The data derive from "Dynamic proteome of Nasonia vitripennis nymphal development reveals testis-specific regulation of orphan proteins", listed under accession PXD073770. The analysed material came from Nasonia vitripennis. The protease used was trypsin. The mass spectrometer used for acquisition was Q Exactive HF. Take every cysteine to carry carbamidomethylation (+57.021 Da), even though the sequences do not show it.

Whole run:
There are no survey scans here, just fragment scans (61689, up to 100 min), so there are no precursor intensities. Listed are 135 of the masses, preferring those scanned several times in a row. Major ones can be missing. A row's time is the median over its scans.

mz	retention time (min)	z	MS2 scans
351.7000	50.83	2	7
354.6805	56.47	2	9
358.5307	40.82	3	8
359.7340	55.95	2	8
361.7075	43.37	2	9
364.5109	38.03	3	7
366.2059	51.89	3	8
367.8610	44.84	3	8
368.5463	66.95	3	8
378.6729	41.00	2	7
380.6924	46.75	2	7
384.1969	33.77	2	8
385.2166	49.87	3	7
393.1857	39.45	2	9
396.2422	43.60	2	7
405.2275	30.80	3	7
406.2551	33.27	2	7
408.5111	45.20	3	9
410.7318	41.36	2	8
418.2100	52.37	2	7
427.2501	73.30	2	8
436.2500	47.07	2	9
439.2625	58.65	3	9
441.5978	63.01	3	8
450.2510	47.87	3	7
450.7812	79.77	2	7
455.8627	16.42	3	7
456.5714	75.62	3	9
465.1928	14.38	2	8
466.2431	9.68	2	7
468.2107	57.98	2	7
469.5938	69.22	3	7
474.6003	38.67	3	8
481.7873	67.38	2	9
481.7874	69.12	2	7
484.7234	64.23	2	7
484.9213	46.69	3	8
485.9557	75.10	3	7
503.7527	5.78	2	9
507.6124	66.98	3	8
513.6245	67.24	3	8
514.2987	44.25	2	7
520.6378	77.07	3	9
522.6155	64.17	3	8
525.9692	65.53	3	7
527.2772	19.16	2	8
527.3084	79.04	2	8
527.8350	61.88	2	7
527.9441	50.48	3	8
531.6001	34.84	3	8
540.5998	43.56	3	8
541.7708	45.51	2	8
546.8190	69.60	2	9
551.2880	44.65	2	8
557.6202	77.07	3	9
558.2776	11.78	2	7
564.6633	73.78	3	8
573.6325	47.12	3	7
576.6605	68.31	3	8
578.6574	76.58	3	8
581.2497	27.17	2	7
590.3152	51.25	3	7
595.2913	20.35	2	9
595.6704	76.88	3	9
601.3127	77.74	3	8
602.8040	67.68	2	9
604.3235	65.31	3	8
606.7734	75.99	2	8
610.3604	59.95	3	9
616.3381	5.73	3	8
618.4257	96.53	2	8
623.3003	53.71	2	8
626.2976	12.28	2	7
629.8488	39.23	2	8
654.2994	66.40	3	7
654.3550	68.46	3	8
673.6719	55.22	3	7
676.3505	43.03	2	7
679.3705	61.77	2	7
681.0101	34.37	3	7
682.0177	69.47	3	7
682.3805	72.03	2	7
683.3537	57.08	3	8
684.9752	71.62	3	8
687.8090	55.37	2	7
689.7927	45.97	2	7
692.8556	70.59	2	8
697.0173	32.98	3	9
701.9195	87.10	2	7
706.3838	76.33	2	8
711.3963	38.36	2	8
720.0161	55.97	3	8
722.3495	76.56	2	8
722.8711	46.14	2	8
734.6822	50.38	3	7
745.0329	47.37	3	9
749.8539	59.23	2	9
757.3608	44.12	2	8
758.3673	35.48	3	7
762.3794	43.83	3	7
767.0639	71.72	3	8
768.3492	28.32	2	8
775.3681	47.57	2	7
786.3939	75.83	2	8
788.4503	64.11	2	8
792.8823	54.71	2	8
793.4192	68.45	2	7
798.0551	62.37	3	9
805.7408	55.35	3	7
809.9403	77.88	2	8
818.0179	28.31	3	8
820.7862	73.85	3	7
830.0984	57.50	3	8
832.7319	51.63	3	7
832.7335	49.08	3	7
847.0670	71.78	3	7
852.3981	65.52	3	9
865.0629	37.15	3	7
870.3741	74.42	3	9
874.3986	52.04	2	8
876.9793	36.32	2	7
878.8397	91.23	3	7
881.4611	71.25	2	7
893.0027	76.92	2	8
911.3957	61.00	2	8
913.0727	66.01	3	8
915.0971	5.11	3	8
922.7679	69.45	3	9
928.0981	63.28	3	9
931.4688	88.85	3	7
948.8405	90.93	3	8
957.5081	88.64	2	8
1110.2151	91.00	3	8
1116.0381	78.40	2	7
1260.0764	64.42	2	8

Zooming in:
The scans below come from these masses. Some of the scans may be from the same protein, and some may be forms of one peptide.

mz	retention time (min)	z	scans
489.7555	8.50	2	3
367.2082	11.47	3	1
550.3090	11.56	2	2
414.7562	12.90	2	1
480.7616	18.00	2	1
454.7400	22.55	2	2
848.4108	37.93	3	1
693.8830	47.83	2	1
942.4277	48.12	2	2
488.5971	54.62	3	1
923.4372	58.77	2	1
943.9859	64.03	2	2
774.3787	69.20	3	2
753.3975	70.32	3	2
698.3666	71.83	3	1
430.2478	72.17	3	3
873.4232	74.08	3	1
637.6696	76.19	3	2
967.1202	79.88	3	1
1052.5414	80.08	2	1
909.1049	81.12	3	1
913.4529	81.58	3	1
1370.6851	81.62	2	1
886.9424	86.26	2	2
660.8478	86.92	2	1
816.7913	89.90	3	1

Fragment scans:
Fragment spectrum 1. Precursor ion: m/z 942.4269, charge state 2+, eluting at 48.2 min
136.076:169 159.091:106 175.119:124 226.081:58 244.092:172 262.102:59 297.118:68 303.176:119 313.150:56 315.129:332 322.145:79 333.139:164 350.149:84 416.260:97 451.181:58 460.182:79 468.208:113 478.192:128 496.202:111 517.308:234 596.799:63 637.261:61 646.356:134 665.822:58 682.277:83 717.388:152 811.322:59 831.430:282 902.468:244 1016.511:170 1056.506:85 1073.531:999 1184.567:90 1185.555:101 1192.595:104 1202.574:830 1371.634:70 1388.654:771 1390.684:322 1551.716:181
Proposed sequence: SSSAYWEGNANAETLQR
Conf.: confident, 99%
Marked peaks: 136.076 -> imm Y; 159.091 -> imm W; 175.119 -> y1; 244.092 -> b3-H2O; 262.102 -> b3; 303.176 -> y2; 315.129 -> b4-H2O; 333.139 -> b4; 350.149 -> int(YW); 416.260 -> y3; 468.208 -> a5; 478.192 -> b5-H2O; 496.202 -> b5; 517.308 -> y4; 646.356 -> y5; 682.277 -> b6; 717.388 -> y6; 811.322 -> b7; 831.430 -> y7; 902.468 -> y8; 1016.511 -> y9; 1056.506 -> y10-NH3; 1073.531 -> y10; 1184.567 -> y11-H2O; 1185.555 -> y11-NH3; 1202.574 -> y11; 1371.634 -> y12-NH3; 1388.654 -> y12; 1551.716 -> y13

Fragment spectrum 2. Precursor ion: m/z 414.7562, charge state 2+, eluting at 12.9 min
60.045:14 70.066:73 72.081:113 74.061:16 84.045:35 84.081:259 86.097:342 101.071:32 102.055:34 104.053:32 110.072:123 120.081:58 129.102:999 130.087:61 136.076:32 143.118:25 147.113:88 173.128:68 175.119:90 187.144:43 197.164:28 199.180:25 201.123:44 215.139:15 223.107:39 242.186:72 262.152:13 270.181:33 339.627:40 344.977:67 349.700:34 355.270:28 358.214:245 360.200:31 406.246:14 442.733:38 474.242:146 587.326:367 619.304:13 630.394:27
Proposed sequence: LKLNGQR
Conf.: confident, 99%
Marked peaks: 84.045 -> imm Q-NH3; 84.081 -> imm K-NH3; 86.097 -> imm L/I; 101.071 -> imm Q; 175.119 -> y1; 242.186 -> b2; 349.700 -> y6-NH3^2+; 355.270 -> b3; 358.214 -> y6^2+; 360.200 -> y3; 406.246 -> parent-NH3^2+; 474.242 -> y4; 587.326 -> y5

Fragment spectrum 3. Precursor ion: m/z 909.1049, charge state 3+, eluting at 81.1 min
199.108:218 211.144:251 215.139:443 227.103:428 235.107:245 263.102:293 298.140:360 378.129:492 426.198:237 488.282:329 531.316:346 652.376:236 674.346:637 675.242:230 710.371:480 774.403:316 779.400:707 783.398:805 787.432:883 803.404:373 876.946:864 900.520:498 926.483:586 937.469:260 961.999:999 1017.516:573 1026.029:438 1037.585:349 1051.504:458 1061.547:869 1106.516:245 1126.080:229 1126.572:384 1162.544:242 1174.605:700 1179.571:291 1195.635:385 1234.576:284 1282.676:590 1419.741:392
Proposed sequence: FDDPEAQAVFWHSSAHILGEALER
Conf.: confident, 99%
Marked peaks: 199.108 -> int(PE-CO); 227.103 -> int(PE); 235.107 -> a2; 263.102 -> b2; 298.140 -> int(PEA); 378.129 -> b3; 426.198 -> int(PEAQ); 488.282 -> y4; 674.346 -> y6; 710.371 -> y13^2+; 783.398 -> y21^3+; 787.432 -> y7; 803.404 -> y14^2+; 876.946 -> y15^2+; 900.520 -> y8; 926.483 -> y16^2+; 961.999 -> y17^2+; 1017.516 -> y18-NH3^2+; 1026.029 -> y18^2+; 1037.585 -> y9; 1061.547 -> y19^2+; 1126.080 -> y20^2+; 1174.605 -> y21^2+; 1195.635 -> y11; 1282.676 -> y12; 1419.741 -> y13

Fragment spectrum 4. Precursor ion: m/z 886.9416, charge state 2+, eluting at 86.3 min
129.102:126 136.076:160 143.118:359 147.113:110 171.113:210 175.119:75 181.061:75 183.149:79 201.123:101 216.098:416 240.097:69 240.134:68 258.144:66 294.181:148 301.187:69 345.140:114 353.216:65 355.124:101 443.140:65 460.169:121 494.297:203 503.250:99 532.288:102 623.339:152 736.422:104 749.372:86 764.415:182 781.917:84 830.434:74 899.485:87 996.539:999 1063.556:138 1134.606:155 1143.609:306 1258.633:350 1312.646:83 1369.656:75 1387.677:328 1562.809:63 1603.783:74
Proposed sequence: GISQEDFPYLESLFK
Conf.: confident, 99%
Marked peaks: 129.102 -> y1-H2O; 136.076 -> imm Y; 143.118 -> a2; 147.113 -> y1; 171.113 -> b2; 201.123 -> int(IS); 216.098 -> int(SQ); 240.134 -> b3-H2O; 258.144 -> b3; 294.181 -> y2; 345.140 -> int(SQE); 460.169 -> int(SQED); 494.297 -> y4; 503.250 -> int(PYLE); 623.339 -> y5; 736.422 -> y6; 749.372 -> y12-H2O^2+; 899.485 -> y7; 996.539 -> y8; 1143.609 -> y9; 1258.633 -> y10; 1369.656 -> y11-H2O; 1387.677 -> y11

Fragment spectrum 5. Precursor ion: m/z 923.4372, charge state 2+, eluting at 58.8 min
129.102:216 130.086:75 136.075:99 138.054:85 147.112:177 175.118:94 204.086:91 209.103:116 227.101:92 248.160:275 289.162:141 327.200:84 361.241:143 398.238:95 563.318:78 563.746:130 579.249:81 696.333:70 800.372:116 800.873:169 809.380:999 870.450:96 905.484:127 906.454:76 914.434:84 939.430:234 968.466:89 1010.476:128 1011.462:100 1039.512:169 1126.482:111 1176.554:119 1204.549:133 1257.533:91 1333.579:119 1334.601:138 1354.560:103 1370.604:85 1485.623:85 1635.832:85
Proposed sequence: LDPETNHAEFEAMLTK
Conf.: confident, 99%
Marked peaks: 129.102 -> y1-H2O; 130.086 -> y1-NH3; 147.112 -> y1; 209.103 -> int(HA); 227.101 -> int(PE); 248.160 -> y2; 361.241 -> y3; 563.318 -> y5; 579.249 -> int(PETNH); 696.333 -> y12^2+; 800.372 -> y14-H2O^2+; 800.873 -> y14-NH3^2+; 809.380 -> y14^2+; 914.434 -> parent-H2O^2+; 968.466 -> y8; 1039.512 -> y9; 1176.554 -> y10; 1485.623 -> b13

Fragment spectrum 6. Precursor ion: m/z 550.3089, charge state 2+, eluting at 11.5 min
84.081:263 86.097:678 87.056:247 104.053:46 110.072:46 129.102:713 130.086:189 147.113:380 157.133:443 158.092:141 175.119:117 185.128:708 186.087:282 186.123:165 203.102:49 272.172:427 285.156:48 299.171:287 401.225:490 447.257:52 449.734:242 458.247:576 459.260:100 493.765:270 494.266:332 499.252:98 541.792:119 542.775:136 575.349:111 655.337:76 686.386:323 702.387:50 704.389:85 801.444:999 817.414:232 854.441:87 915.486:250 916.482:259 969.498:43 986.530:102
Proposed sequence: IANPEKNSVK
Conf.: confident, 99%
Marked peaks: 84.081 -> imm K-NH3; 86.097 -> imm L/I; 87.056 -> imm N; 129.102 -> y1-H2O; 130.086 -> y1-NH3; 147.113 -> y1; 157.133 -> a2; 185.128 -> b2; 299.171 -> b3; 401.225 -> y7^2+; 447.257 -> y4; 449.734 -> y8-NH3^2+; 458.247 -> y8^2+; 493.765 -> y9^2+; 494.266 -> y9^2+ M+1; 541.792 -> parent-NH3^2+; 575.349 -> y5; 655.337 -> int(PEKNSV); 686.386 -> y6-H2O; 704.389 -> y6; 801.444 -> y7; 854.441 -> b8; 915.486 -> y8; 969.498 -> y9-NH3; 986.530 -> y9
Likely interfering peptide: NAVDKDNGIR [z=2] - 175.119 -> y1; 186.087 -> b2; 285.156 -> b3; 702.387 -> y6; 817.414 -> y7; 916.482 -> y8

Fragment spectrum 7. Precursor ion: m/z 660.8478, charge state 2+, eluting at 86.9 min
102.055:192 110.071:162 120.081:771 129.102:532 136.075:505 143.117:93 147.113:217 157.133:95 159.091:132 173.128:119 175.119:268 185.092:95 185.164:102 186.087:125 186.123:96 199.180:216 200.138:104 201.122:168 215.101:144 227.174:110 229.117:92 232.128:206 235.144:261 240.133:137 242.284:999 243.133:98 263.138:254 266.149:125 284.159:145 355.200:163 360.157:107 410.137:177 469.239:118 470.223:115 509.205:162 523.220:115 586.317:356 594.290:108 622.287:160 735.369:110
Proposed sequence: VYMDIIPSVANV
Conf.: probable, 90%
Marked peaks: 136.075 -> imm Y; 215.101 -> y2-NH3; 232.128 -> y2; 235.144 -> a2; 263.138 -> b2; 266.149 -> int(PSV-H2O); 284.159 -> int(PSV); 360.157 -> int(MDI); 410.137 -> int(YMD); 469.239 -> int(PSVAN); 509.205 -> b4; 523.220 -> int(YMDI); 586.317 -> y6; 594.290 -> a5; 622.287 -> b5; 735.369 -> b6

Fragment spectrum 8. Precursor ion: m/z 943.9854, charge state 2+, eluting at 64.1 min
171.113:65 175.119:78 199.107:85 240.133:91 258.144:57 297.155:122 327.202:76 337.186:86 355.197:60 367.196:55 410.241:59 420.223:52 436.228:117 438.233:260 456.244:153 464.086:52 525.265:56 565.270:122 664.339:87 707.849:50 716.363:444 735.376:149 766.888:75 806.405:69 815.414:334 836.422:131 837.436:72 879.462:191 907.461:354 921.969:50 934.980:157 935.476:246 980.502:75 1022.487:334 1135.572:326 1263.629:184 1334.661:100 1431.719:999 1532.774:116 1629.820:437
Proposed sequence: (ac)-SKPTPAQLDATAVENFR
Conf.: confident, 99%
Marked peaks: 171.113 -> int(AV); 175.119 -> y1; 199.107 -> int(PT); 240.133 -> b2-H2O; 258.144 -> b2; 297.155 -> int(PAQ); 327.202 -> a3; 337.186 -> b3-H2O; 355.197 -> b3; 367.196 -> int(PTPA); 410.241 -> int(PAQL); 436.228 -> y3; 438.233 -> b4-H2O; 456.244 -> b4; 525.265 -> int(PAQLD); 565.270 -> y4; 664.339 -> y5; 707.849 -> y13-NH3^2+; 716.363 -> y13^2+; 735.376 -> y6; 766.888 -> y14^2+; 806.405 -> y15-H2O^2+; 815.414 -> y15^2+; 836.422 -> y7; 879.462 -> y16^2+; 907.461 -> y8; 934.980 -> parent-H2O^2+; 935.476 -> parent-NH3^2+; 980.502 -> b9; 1022.487 -> y9; 1135.572 -> y10; 1263.629 -> y11; 1334.661 -> y12; 1431.719 -> y13; 1532.774 -> y14; 1629.820 -> y15

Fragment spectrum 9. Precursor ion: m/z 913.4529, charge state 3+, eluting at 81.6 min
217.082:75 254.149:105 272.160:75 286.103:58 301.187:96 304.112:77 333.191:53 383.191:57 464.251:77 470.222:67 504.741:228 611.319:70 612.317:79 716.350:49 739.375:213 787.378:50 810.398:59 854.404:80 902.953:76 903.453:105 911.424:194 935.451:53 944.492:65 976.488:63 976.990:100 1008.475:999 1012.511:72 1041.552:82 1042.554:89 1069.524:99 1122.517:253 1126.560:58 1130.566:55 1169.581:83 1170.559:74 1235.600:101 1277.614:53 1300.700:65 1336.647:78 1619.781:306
Proposed sequence: ALSESLDAFGKPWTLNPGDGAFYGPK
Conf.: confident, 99%
Marked peaks: 217.082 -> int(SE); 254.149 -> b3-H2O; 272.160 -> b3; 286.103 -> int(SES-H2O); 301.187 -> y3; 304.112 -> int(SES); 333.191 -> int(FGK); 383.191 -> b4-H2O; 464.251 -> y4; 470.222 -> b5-H2O; 504.741 -> y10^2+; 611.319 -> y5; 612.317 -> int(PWTLN); 716.350 -> b7; 739.375 -> y7; 787.378 -> b8; 810.398 -> y15^2+; 854.404 -> y8; 902.953 -> y17^2+; 903.453 -> y17^2+ M+1; 911.424 -> y9; 976.488 -> y18^2+; 976.990 -> y18^2+ M+1; 1008.475 -> y10; 1069.524 -> y20^2+; 1122.517 -> y11; 1169.581 -> y22^2+; 1235.600 -> y12; 1277.614 -> y24^2+; 1336.647 -> y13; 1619.781 -> y15

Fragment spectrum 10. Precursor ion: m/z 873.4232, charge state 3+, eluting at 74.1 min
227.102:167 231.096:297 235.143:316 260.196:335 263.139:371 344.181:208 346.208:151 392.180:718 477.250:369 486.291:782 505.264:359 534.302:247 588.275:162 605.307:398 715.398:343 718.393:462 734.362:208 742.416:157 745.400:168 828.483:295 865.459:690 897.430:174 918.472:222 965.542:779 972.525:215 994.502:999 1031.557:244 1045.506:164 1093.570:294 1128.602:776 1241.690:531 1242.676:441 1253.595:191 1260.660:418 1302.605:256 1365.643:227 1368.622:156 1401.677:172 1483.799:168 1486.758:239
Proposed sequence: IPSVHPNINYDDCVEFLQMQAK
Conf.: probable, 90%
Marked peaks: 346.208 -> y3; 477.250 -> y4; 534.302 -> b5; 588.275 -> y5-NH3; 605.307 -> y5; 718.393 -> y6; 745.400 -> b7; 865.459 -> y7; 972.525 -> b9; 994.502 -> y8; 1093.570 -> y9; 1253.595 -> y10; 1365.643 -> b12; 1368.622 -> y11
Likely interfering peptide: VYEILYHLTQPEIK [z=2] - 260.196 -> y2; 263.139 -> b2; 392.180 -> b3; 486.291 -> y4; 505.264 -> b4; 715.398 -> y6; 828.483 -> y7; 918.472 -> b7; 965.542 -> y8; 1031.557 -> b8; 1128.602 -> y9; 1241.690 -> y10; 1260.660 -> b10; 1486.758 -> b12

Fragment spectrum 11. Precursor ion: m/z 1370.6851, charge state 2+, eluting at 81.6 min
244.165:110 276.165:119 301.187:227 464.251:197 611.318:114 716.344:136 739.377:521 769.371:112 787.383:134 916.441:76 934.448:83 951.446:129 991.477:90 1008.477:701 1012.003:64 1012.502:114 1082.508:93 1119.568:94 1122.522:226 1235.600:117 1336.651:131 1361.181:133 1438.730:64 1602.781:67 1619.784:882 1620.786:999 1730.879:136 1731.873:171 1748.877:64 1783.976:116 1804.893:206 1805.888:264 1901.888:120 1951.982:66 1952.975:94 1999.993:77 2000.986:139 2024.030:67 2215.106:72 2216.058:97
Proposed sequence: ALSESLDAFGKPWTLNPGDGAFYGPK isolated at M+2
Conf.: confident, 99%
Marked peaks: 244.165 -> y2; 301.187 -> y3; 464.251 -> y4; 611.318 -> y5; 716.344 -> b7; 739.377 -> y7; 769.371 -> b8-H2O; 787.383 -> b8; 916.441 -> b9-H2O; 934.448 -> b9; 991.477 -> b10; 1008.477 -> y10; 1012.003 -> y19^2+; 1012.502 -> y19^2+ M+1; 1119.568 -> b11; 1122.522 -> y11; 1235.600 -> y12; 1336.651 -> y13; 1619.784 -> y15; 1620.786 -> y15 M+1; 1730.879 -> b16; 1731.873 -> b16 M+1; 1804.893 -> y17; 1805.888 -> y17 M+1; 1951.982 -> y18; 1952.975 -> y18 M+1; 1999.993 -> b19; 2000.986 -> b19 M+1

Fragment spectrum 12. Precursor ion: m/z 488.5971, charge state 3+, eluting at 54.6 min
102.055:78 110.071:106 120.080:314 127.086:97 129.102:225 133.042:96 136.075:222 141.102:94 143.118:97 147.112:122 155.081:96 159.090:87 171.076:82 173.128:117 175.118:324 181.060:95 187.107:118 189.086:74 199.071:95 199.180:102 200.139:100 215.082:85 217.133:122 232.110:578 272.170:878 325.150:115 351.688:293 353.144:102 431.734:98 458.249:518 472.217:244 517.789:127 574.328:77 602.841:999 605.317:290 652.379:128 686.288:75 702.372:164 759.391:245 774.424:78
Proposed sequence: CVGIQYLEAVRR
Conf.: probable, 90%
Marked peaks: 102.055 -> imm E; 133.042 -> a1; 136.075 -> imm Y; 175.118 -> y1; 232.110 -> a2; 517.789 -> y8^2+; 574.328 -> y9^2+; 602.841 -> y10^2+; 652.379 -> y11^2+
Likely interfering peptide: ESGPFWPR [z=2] - 272.170 -> y2; 458.249 -> y3; 605.317 -> y4; 702.372 -> y5; 759.391 -> y6

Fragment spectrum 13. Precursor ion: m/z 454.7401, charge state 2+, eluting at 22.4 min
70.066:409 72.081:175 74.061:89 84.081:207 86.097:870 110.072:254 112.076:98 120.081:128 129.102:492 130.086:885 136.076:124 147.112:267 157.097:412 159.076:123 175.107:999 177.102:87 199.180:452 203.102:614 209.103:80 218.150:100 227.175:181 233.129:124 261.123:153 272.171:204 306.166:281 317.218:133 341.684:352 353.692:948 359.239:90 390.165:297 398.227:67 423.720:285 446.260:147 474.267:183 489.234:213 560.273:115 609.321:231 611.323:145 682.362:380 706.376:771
Proposed sequence: TTPYEVAK
Conf.: confident, 99%
Marked peaks: 70.066 -> imm P; 72.081 -> imm V; 74.061 -> a1; 84.081 -> imm K-NH3; 129.102 -> y1-H2O; 130.086 -> y1-NH3; 136.076 -> imm Y; 147.112 -> y1; 175.107 -> a2; 203.102 -> b2; 218.150 -> y2; 233.129 -> int(PY-CO); 261.123 -> int(PY); 317.218 -> y3; 353.692 -> y6^2+; 390.165 -> int(PYE); 446.260 -> y4; 489.234 -> int(PYEV); 560.273 -> int(PYEVA); 609.321 -> y5; 706.376 -> y6
Likely interfering peptide: LIAHDLAR [z=2] - 227.175 -> b2; 359.239 -> y3; 474.267 -> y4; 611.323 -> y5; 682.362 -> y6

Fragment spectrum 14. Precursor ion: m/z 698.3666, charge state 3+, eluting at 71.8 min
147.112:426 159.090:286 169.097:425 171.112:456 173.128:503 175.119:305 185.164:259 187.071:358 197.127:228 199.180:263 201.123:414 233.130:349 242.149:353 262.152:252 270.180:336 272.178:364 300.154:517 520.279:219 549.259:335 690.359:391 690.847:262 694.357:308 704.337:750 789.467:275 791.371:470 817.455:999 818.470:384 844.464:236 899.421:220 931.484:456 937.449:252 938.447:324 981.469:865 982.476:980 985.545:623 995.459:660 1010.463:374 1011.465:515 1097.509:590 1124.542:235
Proposed sequence: YIRDLGVPAIGFSPMNNTK
Conf.: probable, 90%
Marked peaks: 147.112 -> y1; 242.149 -> int(AIG); 270.180 -> int(LGV); 704.337 -> y6; 791.371 -> y7; 817.455 -> b7; 985.545 -> b9; 995.459 -> y9

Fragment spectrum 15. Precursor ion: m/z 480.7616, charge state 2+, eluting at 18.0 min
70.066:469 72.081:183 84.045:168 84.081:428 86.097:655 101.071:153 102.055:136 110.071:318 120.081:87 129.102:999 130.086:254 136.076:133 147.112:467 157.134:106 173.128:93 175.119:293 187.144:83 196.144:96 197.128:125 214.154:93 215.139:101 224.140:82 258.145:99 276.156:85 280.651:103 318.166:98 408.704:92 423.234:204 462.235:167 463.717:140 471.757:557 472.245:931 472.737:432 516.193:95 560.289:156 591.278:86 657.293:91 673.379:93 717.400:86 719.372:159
Proposed sequence: QLKEWEK
Conf.: confident, 99%
Marked peaks: 84.045 -> imm E-H2O; 84.081 -> imm K-NH3; 86.097 -> imm L/I; 101.071 -> a1; 102.055 -> imm E; 129.102 -> y1-H2O; 130.086 -> y1-NH3; 147.112 -> y1; 214.154 -> a2; 224.140 -> b2-H2O; 258.145 -> y2-H2O; 276.156 -> y2; 462.235 -> y3; 471.757 -> parent-H2O^2+; 472.245 -> parent-NH3^2+; 591.278 -> y4; 719.372 -> y5

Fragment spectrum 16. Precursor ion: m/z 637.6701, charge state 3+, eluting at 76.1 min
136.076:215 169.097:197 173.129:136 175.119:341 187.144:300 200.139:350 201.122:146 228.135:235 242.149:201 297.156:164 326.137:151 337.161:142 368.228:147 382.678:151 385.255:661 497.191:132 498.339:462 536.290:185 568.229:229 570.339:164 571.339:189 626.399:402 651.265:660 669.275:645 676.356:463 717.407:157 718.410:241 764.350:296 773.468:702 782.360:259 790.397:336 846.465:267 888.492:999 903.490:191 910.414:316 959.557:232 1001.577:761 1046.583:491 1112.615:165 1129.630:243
Proposed sequence: AHQCATIQLDFQLPIR
Conf.: confident, 99%
Marked peaks: 175.119 -> y1; 242.149 -> int(IQ); 326.137 -> b6-H2O^2+; 337.161 -> b3; 368.228 -> y3-NH3; 382.678 -> b7-H2O^2+; 385.255 -> y3; 497.191 -> b4; 498.339 -> y4; 568.229 -> b5; 626.399 -> y5; 651.265 -> b6-H2O; 669.275 -> b6; 764.350 -> b7-H2O; 773.468 -> y6; 782.360 -> b7; 888.492 -> y7; 910.414 -> b8; 1001.577 -> y8; 1112.615 -> y9-NH3; 1129.630 -> y9

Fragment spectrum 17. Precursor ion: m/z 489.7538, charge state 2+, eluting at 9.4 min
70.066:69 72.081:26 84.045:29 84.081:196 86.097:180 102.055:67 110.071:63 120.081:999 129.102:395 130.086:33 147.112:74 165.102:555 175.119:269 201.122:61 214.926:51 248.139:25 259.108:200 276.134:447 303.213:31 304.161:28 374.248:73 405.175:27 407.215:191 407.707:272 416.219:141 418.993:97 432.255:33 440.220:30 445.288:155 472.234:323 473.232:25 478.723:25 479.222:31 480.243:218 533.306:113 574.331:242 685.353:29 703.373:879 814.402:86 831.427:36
Proposed sequence: FQEEAAKR
Conf.: confident, 99%
Marked peaks: 84.045 -> imm E-H2O; 84.081 -> imm K-NH3; 102.055 -> imm E; 120.081 -> imm F; 175.119 -> y1; 248.139 -> a2; 259.108 -> b2-NH3; 276.134 -> b2; 303.213 -> y2; 374.248 -> y3; 405.175 -> b3; 407.215 -> y7-H2O^2+; 407.707 -> y7-NH3^2+; 416.219 -> y7^2+; 445.288 -> y4; 574.331 -> y5; 685.353 -> y6-H2O; 703.373 -> y6; 814.402 -> y7-NH3; 831.427 -> y7

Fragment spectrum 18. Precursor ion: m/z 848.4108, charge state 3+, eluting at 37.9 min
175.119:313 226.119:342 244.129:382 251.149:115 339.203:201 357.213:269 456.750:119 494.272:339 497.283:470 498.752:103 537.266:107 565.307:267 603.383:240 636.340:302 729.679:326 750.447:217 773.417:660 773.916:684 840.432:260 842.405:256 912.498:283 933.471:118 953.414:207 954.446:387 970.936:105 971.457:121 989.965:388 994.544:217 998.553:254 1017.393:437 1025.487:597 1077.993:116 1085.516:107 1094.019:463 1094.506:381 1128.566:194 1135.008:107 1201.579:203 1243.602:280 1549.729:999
Proposed sequence: DKIHAAGFMTEVDTDHGDTLNKK
Conf.: confident, 99%
Marked peaks: 226.119 -> b2-H2O; 244.129 -> b2; 251.149 -> int(IH); 339.203 -> b3-H2O; 357.213 -> b3; 456.750 -> y8^2+; 494.272 -> b4; 565.307 -> b5; 603.383 -> y5; 636.340 -> b6; 729.679 -> y20^3+; 840.432 -> b8; 842.405 -> parent-H2O^3+; 912.498 -> y8; 954.446 -> y17^2+; 970.936 -> b18^2+; 971.457 -> b9; 989.965 -> y18^2+; 1025.487 -> y19^2+; 1077.993 -> b20^2+; 1085.516 -> y20-NH3^2+; 1094.019 -> y20^2+; 1128.566 -> y10; 1135.008 -> b21^2+; 1201.579 -> b11; 1243.602 -> y11

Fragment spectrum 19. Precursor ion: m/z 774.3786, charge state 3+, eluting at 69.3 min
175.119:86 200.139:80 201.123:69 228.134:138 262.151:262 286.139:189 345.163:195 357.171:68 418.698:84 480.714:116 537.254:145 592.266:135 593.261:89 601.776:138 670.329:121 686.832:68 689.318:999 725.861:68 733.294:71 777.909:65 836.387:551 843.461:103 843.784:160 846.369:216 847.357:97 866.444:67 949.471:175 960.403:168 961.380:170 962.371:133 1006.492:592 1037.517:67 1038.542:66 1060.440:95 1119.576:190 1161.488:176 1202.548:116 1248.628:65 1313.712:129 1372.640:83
Proposed sequence: SCDKQNINLEIGIFPGGTDSR
Conf.: confident, 99%
Marked peaks: 175.119 -> y1; 200.139 -> int(NI-CO); 228.134 -> int(NI); 262.151 -> y2; 345.163 -> y7^2+; 418.698 -> y8^2+; 480.714 -> b8^2+; 537.254 -> b9^2+; 592.266 -> y6; 593.261 -> b10-NH3^2+; 601.776 -> b10^2+; 686.832 -> b12^2+; 689.318 -> y7; 733.294 -> b6; 836.387 -> y8; 846.369 -> b7; 949.471 -> y9; 1006.492 -> y10; 1037.517 -> y19^2+; 1119.576 -> y11; 1202.548 -> b10; 1248.628 -> y12; 1372.640 -> b12

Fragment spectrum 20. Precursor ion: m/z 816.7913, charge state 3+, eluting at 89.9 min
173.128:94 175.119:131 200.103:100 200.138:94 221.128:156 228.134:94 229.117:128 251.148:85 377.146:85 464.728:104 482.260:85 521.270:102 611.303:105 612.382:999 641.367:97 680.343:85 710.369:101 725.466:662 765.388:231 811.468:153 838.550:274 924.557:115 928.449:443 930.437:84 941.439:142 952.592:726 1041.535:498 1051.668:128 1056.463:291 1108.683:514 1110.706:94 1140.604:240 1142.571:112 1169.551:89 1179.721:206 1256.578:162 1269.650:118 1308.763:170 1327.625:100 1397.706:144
Proposed sequence: IHGAGTIDYLVEAGVNILPNLLR
Conf.: confident, 99%
Marked peaks: 175.119 -> y1; 200.138 -> int(NI-CO); 228.134 -> int(NI); 229.117 -> int(ID); 251.148 -> b2; 464.728 -> b9^2+; 521.270 -> b10^2+; 612.382 -> y5; 725.466 -> y6; 765.388 -> b8; 838.550 -> y7; 928.449 -> b9; 952.592 -> y8; 1041.535 -> b10; 1051.668 -> y9; 1108.683 -> y10; 1140.604 -> b11; 1179.721 -> y11; 1269.650 -> b12; 1308.763 -> y12; 1397.706 -> b14
Likely interfering peptide: IGIASQALGIAQASLDCAVEYATK [z=3] - 482.260 -> y4; 611.303 -> y5; 710.369 -> y6; 811.468 -> b9; 941.439 -> y8; 1056.463 -> y9; 1169.551 -> y10; 1256.578 -> y11; 1327.625 -> y12

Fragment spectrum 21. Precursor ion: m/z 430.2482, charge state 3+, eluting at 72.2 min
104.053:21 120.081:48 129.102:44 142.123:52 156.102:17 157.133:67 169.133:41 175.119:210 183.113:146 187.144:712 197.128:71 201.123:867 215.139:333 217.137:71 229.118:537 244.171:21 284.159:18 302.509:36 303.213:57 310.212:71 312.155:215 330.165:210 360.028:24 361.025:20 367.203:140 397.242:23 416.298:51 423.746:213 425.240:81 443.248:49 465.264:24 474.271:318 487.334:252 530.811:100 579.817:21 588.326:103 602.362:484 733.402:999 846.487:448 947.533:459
Proposed sequence: IDITIMDALKR
Conf.: confident, 99%
Marked peaks: 104.053 -> imm M; 175.119 -> y1; 187.144 -> int(IT-CO); 197.128 -> int(IT-H2O); 201.123 -> a2; 215.139 -> int(IT); 229.118 -> b2; 244.171 -> y4^2+; 303.213 -> y2; 312.155 -> int(DIT-H2O); 330.165 -> int(DIT); 367.203 -> y6^2+; 416.298 -> y3; 423.746 -> y7^2+; 425.240 -> b4-H2O; 443.248 -> b4; 465.264 -> y8-H2O^2+; 474.271 -> y8^2+; 487.334 -> y4; 530.811 -> y9^2+; 579.817 -> y10-NH3^2+; 588.326 -> y10^2+; 602.362 -> y5; 733.402 -> y6; 846.487 -> y7; 947.533 -> y8

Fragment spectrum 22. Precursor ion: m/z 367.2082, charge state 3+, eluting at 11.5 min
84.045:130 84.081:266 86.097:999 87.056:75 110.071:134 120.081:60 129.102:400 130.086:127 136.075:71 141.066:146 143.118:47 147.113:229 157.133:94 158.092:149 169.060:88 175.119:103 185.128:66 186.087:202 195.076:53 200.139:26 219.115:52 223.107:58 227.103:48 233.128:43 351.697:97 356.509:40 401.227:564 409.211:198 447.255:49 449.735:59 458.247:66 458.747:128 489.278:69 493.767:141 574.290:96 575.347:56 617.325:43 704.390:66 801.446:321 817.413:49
Same neutral mass as scan 6, at another charge and at about the same time. The peaks in common include scan 6's y1, y4, y5, y6, y7, y7^2+, y8^2+ and y9^2+.
Proposed sequence: IANPEKNSVK
Conf.: confident, 99%
Marked peaks: 84.045 -> imm E-H2O; 84.081 -> imm K-NH3; 86.097 -> imm L/I; 87.056 -> imm N; 129.102 -> y1-H2O; 130.086 -> y1-NH3; 147.113 -> y1; 157.133 -> a2; 158.092 -> int(AN-CO); 185.128 -> b2; 186.087 -> int(AN); 227.103 -> int(PE); 401.227 -> y7^2+; 447.255 -> y4; 449.735 -> y8-NH3^2+; 458.247 -> y8^2+; 493.767 -> y9^2+; 575.347 -> y5; 704.390 -> y6; 801.446 -> y7

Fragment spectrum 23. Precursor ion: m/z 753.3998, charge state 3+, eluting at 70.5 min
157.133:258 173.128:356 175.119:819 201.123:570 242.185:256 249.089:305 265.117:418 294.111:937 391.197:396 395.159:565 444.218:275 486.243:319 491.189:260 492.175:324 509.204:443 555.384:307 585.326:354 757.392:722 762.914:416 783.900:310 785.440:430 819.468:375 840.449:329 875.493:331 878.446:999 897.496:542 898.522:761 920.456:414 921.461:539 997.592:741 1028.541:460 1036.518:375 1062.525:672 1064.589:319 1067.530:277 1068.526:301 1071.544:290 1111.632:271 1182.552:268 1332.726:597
Proposed sequence: MADFGVLHRNELSGALTGLTR
Conf.: probable, 90%
Marked peaks: 175.119 -> y1; 762.914 -> y14^2+; 819.468 -> y15^2+; 875.493 -> y9; 897.496 -> y17^2+; 1028.541 -> y19^2+
Likely interfering peptide: SILKIDDIVNTM(ox)Q [z=2] - 201.123 -> b2; 294.111 -> y2; 395.159 -> y3; 509.204 -> y4; 555.384 -> b5; 785.440 -> b7; 898.522 -> b8; 997.592 -> b9; 1111.632 -> b10

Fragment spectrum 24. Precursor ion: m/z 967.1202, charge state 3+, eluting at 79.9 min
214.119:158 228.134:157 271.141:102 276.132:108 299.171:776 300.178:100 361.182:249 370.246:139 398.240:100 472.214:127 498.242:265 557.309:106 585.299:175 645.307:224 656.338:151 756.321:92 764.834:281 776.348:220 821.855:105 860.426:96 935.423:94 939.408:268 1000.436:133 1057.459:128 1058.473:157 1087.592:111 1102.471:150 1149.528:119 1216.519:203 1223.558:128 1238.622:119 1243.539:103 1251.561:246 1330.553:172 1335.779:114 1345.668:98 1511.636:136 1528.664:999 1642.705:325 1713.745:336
Proposed sequence: ALNVGFALDEGVANPTNNYYMFHGER
Conf.: confident, 99%
Marked peaks: 214.119 -> int(NV); 228.134 -> int(LN); 271.141 -> int(NVG); 276.132 -> int(GFA); 299.171 -> b3; 361.182 -> y3; 370.246 -> a4; 398.240 -> b4; 498.242 -> y4; 585.299 -> b6-NH3; 645.307 -> y5; 656.338 -> b7-NH3; 756.321 -> y12-NH3^2+; 764.834 -> y12^2+; 776.348 -> y6; 821.855 -> y13^2+; 935.423 -> y16^2+; 939.408 -> y7; 1057.459 -> y18^2+; 1102.471 -> y8; 1216.519 -> y9; 1251.561 -> y22^2+; 1330.553 -> y10; 1511.636 -> y12-NH3; 1528.664 -> y12; 1642.705 -> y13; 1713.745 -> y14

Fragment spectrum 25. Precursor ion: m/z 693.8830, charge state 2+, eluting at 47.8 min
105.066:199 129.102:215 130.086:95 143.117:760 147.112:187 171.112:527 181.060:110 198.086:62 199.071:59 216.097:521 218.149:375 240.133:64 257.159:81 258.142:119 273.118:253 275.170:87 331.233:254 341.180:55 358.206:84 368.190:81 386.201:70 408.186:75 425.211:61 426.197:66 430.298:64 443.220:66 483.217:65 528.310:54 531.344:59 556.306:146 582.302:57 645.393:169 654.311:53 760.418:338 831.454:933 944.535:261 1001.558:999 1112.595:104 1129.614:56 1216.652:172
Proposed sequence: GISQGLADNTVIAK
Conf.: confident, 99%
Marked peaks: 129.102 -> y1-H2O; 130.086 -> y1-NH3; 143.117 -> a2; 147.112 -> y1; 171.112 -> b2; 198.086 -> int(SQ-H2O); 216.097 -> int(SQ); 218.149 -> y2; 240.133 -> b3-H2O; 258.142 -> b3; 273.118 -> int(SQG); 331.233 -> y3; 358.206 -> a4; 368.190 -> b4-H2O; 386.201 -> b4; 425.211 -> b5-H2O; 426.197 -> b5-NH3; 430.298 -> y4; 443.220 -> b5; 528.310 -> a6; 531.344 -> y5; 556.306 -> b6; 645.393 -> y6; 760.418 -> y7; 831.454 -> y8; 944.535 -> y9; 1001.558 -> y10; 1112.595 -> y11-NH3; 1129.614 -> y11; 1216.652 -> y12

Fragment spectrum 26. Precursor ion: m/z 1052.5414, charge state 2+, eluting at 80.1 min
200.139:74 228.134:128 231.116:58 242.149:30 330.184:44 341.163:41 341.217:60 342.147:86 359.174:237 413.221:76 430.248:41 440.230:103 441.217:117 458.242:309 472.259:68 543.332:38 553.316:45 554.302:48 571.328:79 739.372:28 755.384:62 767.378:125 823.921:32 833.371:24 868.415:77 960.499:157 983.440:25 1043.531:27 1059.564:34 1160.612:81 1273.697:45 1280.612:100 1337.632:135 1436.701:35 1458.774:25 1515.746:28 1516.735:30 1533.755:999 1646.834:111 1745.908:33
Proposed sequence: QVMVIPVGPSLDEYATQTR
Conf.: confident, 99%
Marked peaks: 200.139 -> a2; 228.134 -> b2; 231.116 -> int(VM); 330.184 -> int(VMV); 341.163 -> b3-H2O; 342.147 -> b3-NH3; 359.174 -> b3; 430.248 -> a4; 440.230 -> b4-H2O; 441.217 -> b4-NH3; 458.242 -> b4; 543.332 -> a5; 553.316 -> b5-H2O; 554.302 -> b5-NH3; 571.328 -> b5; 739.372 -> y6; 767.378 -> y14^2+; 823.921 -> y15^2+; 868.415 -> y7; 983.440 -> y8; 1043.531 -> parent-H2O^2+; 1280.612 -> y11; 1337.632 -> y12; 1436.701 -> y13; 1515.746 -> y14-H2O; 1516.735 -> y14-NH3; 1533.755 -> y14; 1646.834 -> y15; 1745.908 -> y16

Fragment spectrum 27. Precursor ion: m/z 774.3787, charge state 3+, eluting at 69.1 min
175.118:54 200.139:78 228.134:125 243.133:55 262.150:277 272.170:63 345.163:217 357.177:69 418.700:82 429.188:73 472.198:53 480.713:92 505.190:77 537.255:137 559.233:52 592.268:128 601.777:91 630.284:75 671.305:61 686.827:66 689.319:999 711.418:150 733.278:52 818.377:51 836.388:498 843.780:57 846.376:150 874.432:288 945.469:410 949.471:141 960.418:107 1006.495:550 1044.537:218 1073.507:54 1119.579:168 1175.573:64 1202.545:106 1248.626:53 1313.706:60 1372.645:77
The same precursor as scan 19 and at about the same time. Shared peaks include scan 19's y7, y7^2+, y8, y8^2+, y9, y10, y11 and y12.
Proposed sequence: SCDKQNINLEIGIFPGGTDSR
Conf.: confident, 99%
Marked peaks: 175.118 -> y1; 200.139 -> int(NI-CO); 228.134 -> int(NI); 243.133 -> int(LE); 262.150 -> y2; 345.163 -> y7^2+; 357.177 -> int(NLE); 418.700 -> y8^2+; 472.198 -> b8-NH3^2+; 480.713 -> b8^2+; 537.255 -> b9^2+; 592.268 -> y6; 601.777 -> b10^2+; 671.305 -> y7-H2O; 686.827 -> b12^2+; 689.319 -> y7; 818.377 -> y8-H2O; 836.388 -> y8; 846.376 -> b7; 949.471 -> y9; 960.418 -> b8; 1006.495 -> y10; 1073.507 -> b9; 1119.579 -> y11; 1202.545 -> b10; 1248.626 -> y12; 1372.645 -> b12
Likely interfering peptide: AGMNMVAPDVMIDGK [z=2] - 505.190 -> b5; 874.432 -> y8; 945.469 -> y9; 1044.537 -> y10; 1175.573 -> y11

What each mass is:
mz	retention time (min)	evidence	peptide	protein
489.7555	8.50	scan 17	FQEEAAKR	threonine--tRNA ligase (A0A7M7HFP2)
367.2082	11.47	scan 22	IANPEKNSVK	threonine--tRNA ligase (A0A7M7HFP2)
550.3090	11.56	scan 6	IANPEKNSVK	threonine--tRNA ligase (A0A7M7HFP2)
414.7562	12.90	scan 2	LKLNGQR	N-acyl-aliphatic-L-amino acid amidohydrolase (A0A7M7R4K2)
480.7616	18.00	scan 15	QLKEWEK	threonine--tRNA ligase (A0A7M7HFP2)
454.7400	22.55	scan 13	TTPYEVAK	threonine--tRNA ligase (A0A7M7HFP2)
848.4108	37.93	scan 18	DKIHAAGFMTEVDTDHGDTLNKK	threonine--tRNA ligase (A0A7M7HFP2)
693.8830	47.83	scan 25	GISQGLADNTVIAK	threonine--tRNA ligase (A0A7M7HFP2)
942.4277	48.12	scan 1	SSSAYWEGNANAETLQR	threonine--tRNA ligase (A0A7M7HFP2)
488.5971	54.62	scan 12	CVGIQYLEAVRR	N-acyl-aliphatic-L-amino acid amidohydrolase (A0A7M7R4K2)
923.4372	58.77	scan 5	LDPETNHAEFEAMLTK	N-acyl-aliphatic-L-amino acid amidohydrolase (A0A7M7R4K2)
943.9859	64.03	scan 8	(ac)-SKPTPAQLDATAVENFR	N-acyl-aliphatic-L-amino acid amidohydrolase (A0A7M7R4K2)
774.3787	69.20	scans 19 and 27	SCDKQNINLEIGIFPGGTDSR	N-acyl-aliphatic-L-amino acid amidohydrolase (A0A7M7R4K2)
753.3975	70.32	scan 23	MADFGVLHRNELSGALTGLTR	threonine--tRNA ligase (A0A7M7HFP2)
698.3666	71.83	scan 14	YIRDLGVPAIGFSPMNNTK	N-acyl-aliphatic-L-amino acid amidohydrolase (A0A7M7R4K2)
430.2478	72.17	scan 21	IDITIMDALKR	threonine--tRNA ligase (A0A7M7HFP2)
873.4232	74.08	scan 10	IPSVHPNINYDDCVEFLQMQAK	N-acyl-aliphatic-L-amino acid amidohydrolase (A0A7M7R4K2)
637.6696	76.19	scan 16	AHQCATIQLDFQLPIR	threonine--tRNA ligase (A0A7M7HFP2)
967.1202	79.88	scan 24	ALNVGFALDEGVANPTNNYYMFHGER	N-acyl-aliphatic-L-amino acid amidohydrolase (A0A7M7R4K2)
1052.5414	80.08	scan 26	QVMVIPVGPSLDEYATQTR	threonine--tRNA ligase (A0A7M7HFP2)
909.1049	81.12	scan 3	FDDPEAQAVFWHSSAHILGEALER	threonine--tRNA ligase (A0A7M7HFP2)
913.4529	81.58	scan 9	ALSESLDAFGKPWTLNPGDGAFYGPK	threonine--tRNA ligase (A0A7M7HFP2)
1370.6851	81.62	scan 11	ALSESLDAFGKPWTLNPGDGAFYGPK isolated at M+2	threonine--tRNA ligase (A0A7M7HFP2)
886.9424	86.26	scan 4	GISQEDFPYLESLFK	threonine--tRNA ligase (A0A7M7HFP2)
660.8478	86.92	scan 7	VYMDIIPSVANV	N-acyl-aliphatic-L-amino acid amidohydrolase (A0A7M7R4K2)
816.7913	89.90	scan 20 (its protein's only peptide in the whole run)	IHGAGTIDYLVEAGVNILPNLLR	Uncharacterized protein (A0A7M7IP98) (rests on one peptide)

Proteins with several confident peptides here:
- Scans 1, 3, 4, 6, 9, 11, 13, 15, 16, 17, 18, 21, 22, 23, 25 and 26: 14 peptides of threonine--tRNA ligase (A0A7M7HFP2). These scans cover residues 36-45, 97-118, 141-164, 191-205, 278-294, 305-319, 432-452, 516-568 and 617-658 of its 720 residues.
- Scans 2, 5, 7, 8, 10, 12, 14, 19, 24 and 27: 9 peptides of N-acyl-aliphatic-L-amino acid amidohydrolase (A0A7M7R4K2). These scans cover residues 2-18, 23-44, 117-135, 167-192, 277-292, 330-369 and 390-401 of its 401 residues.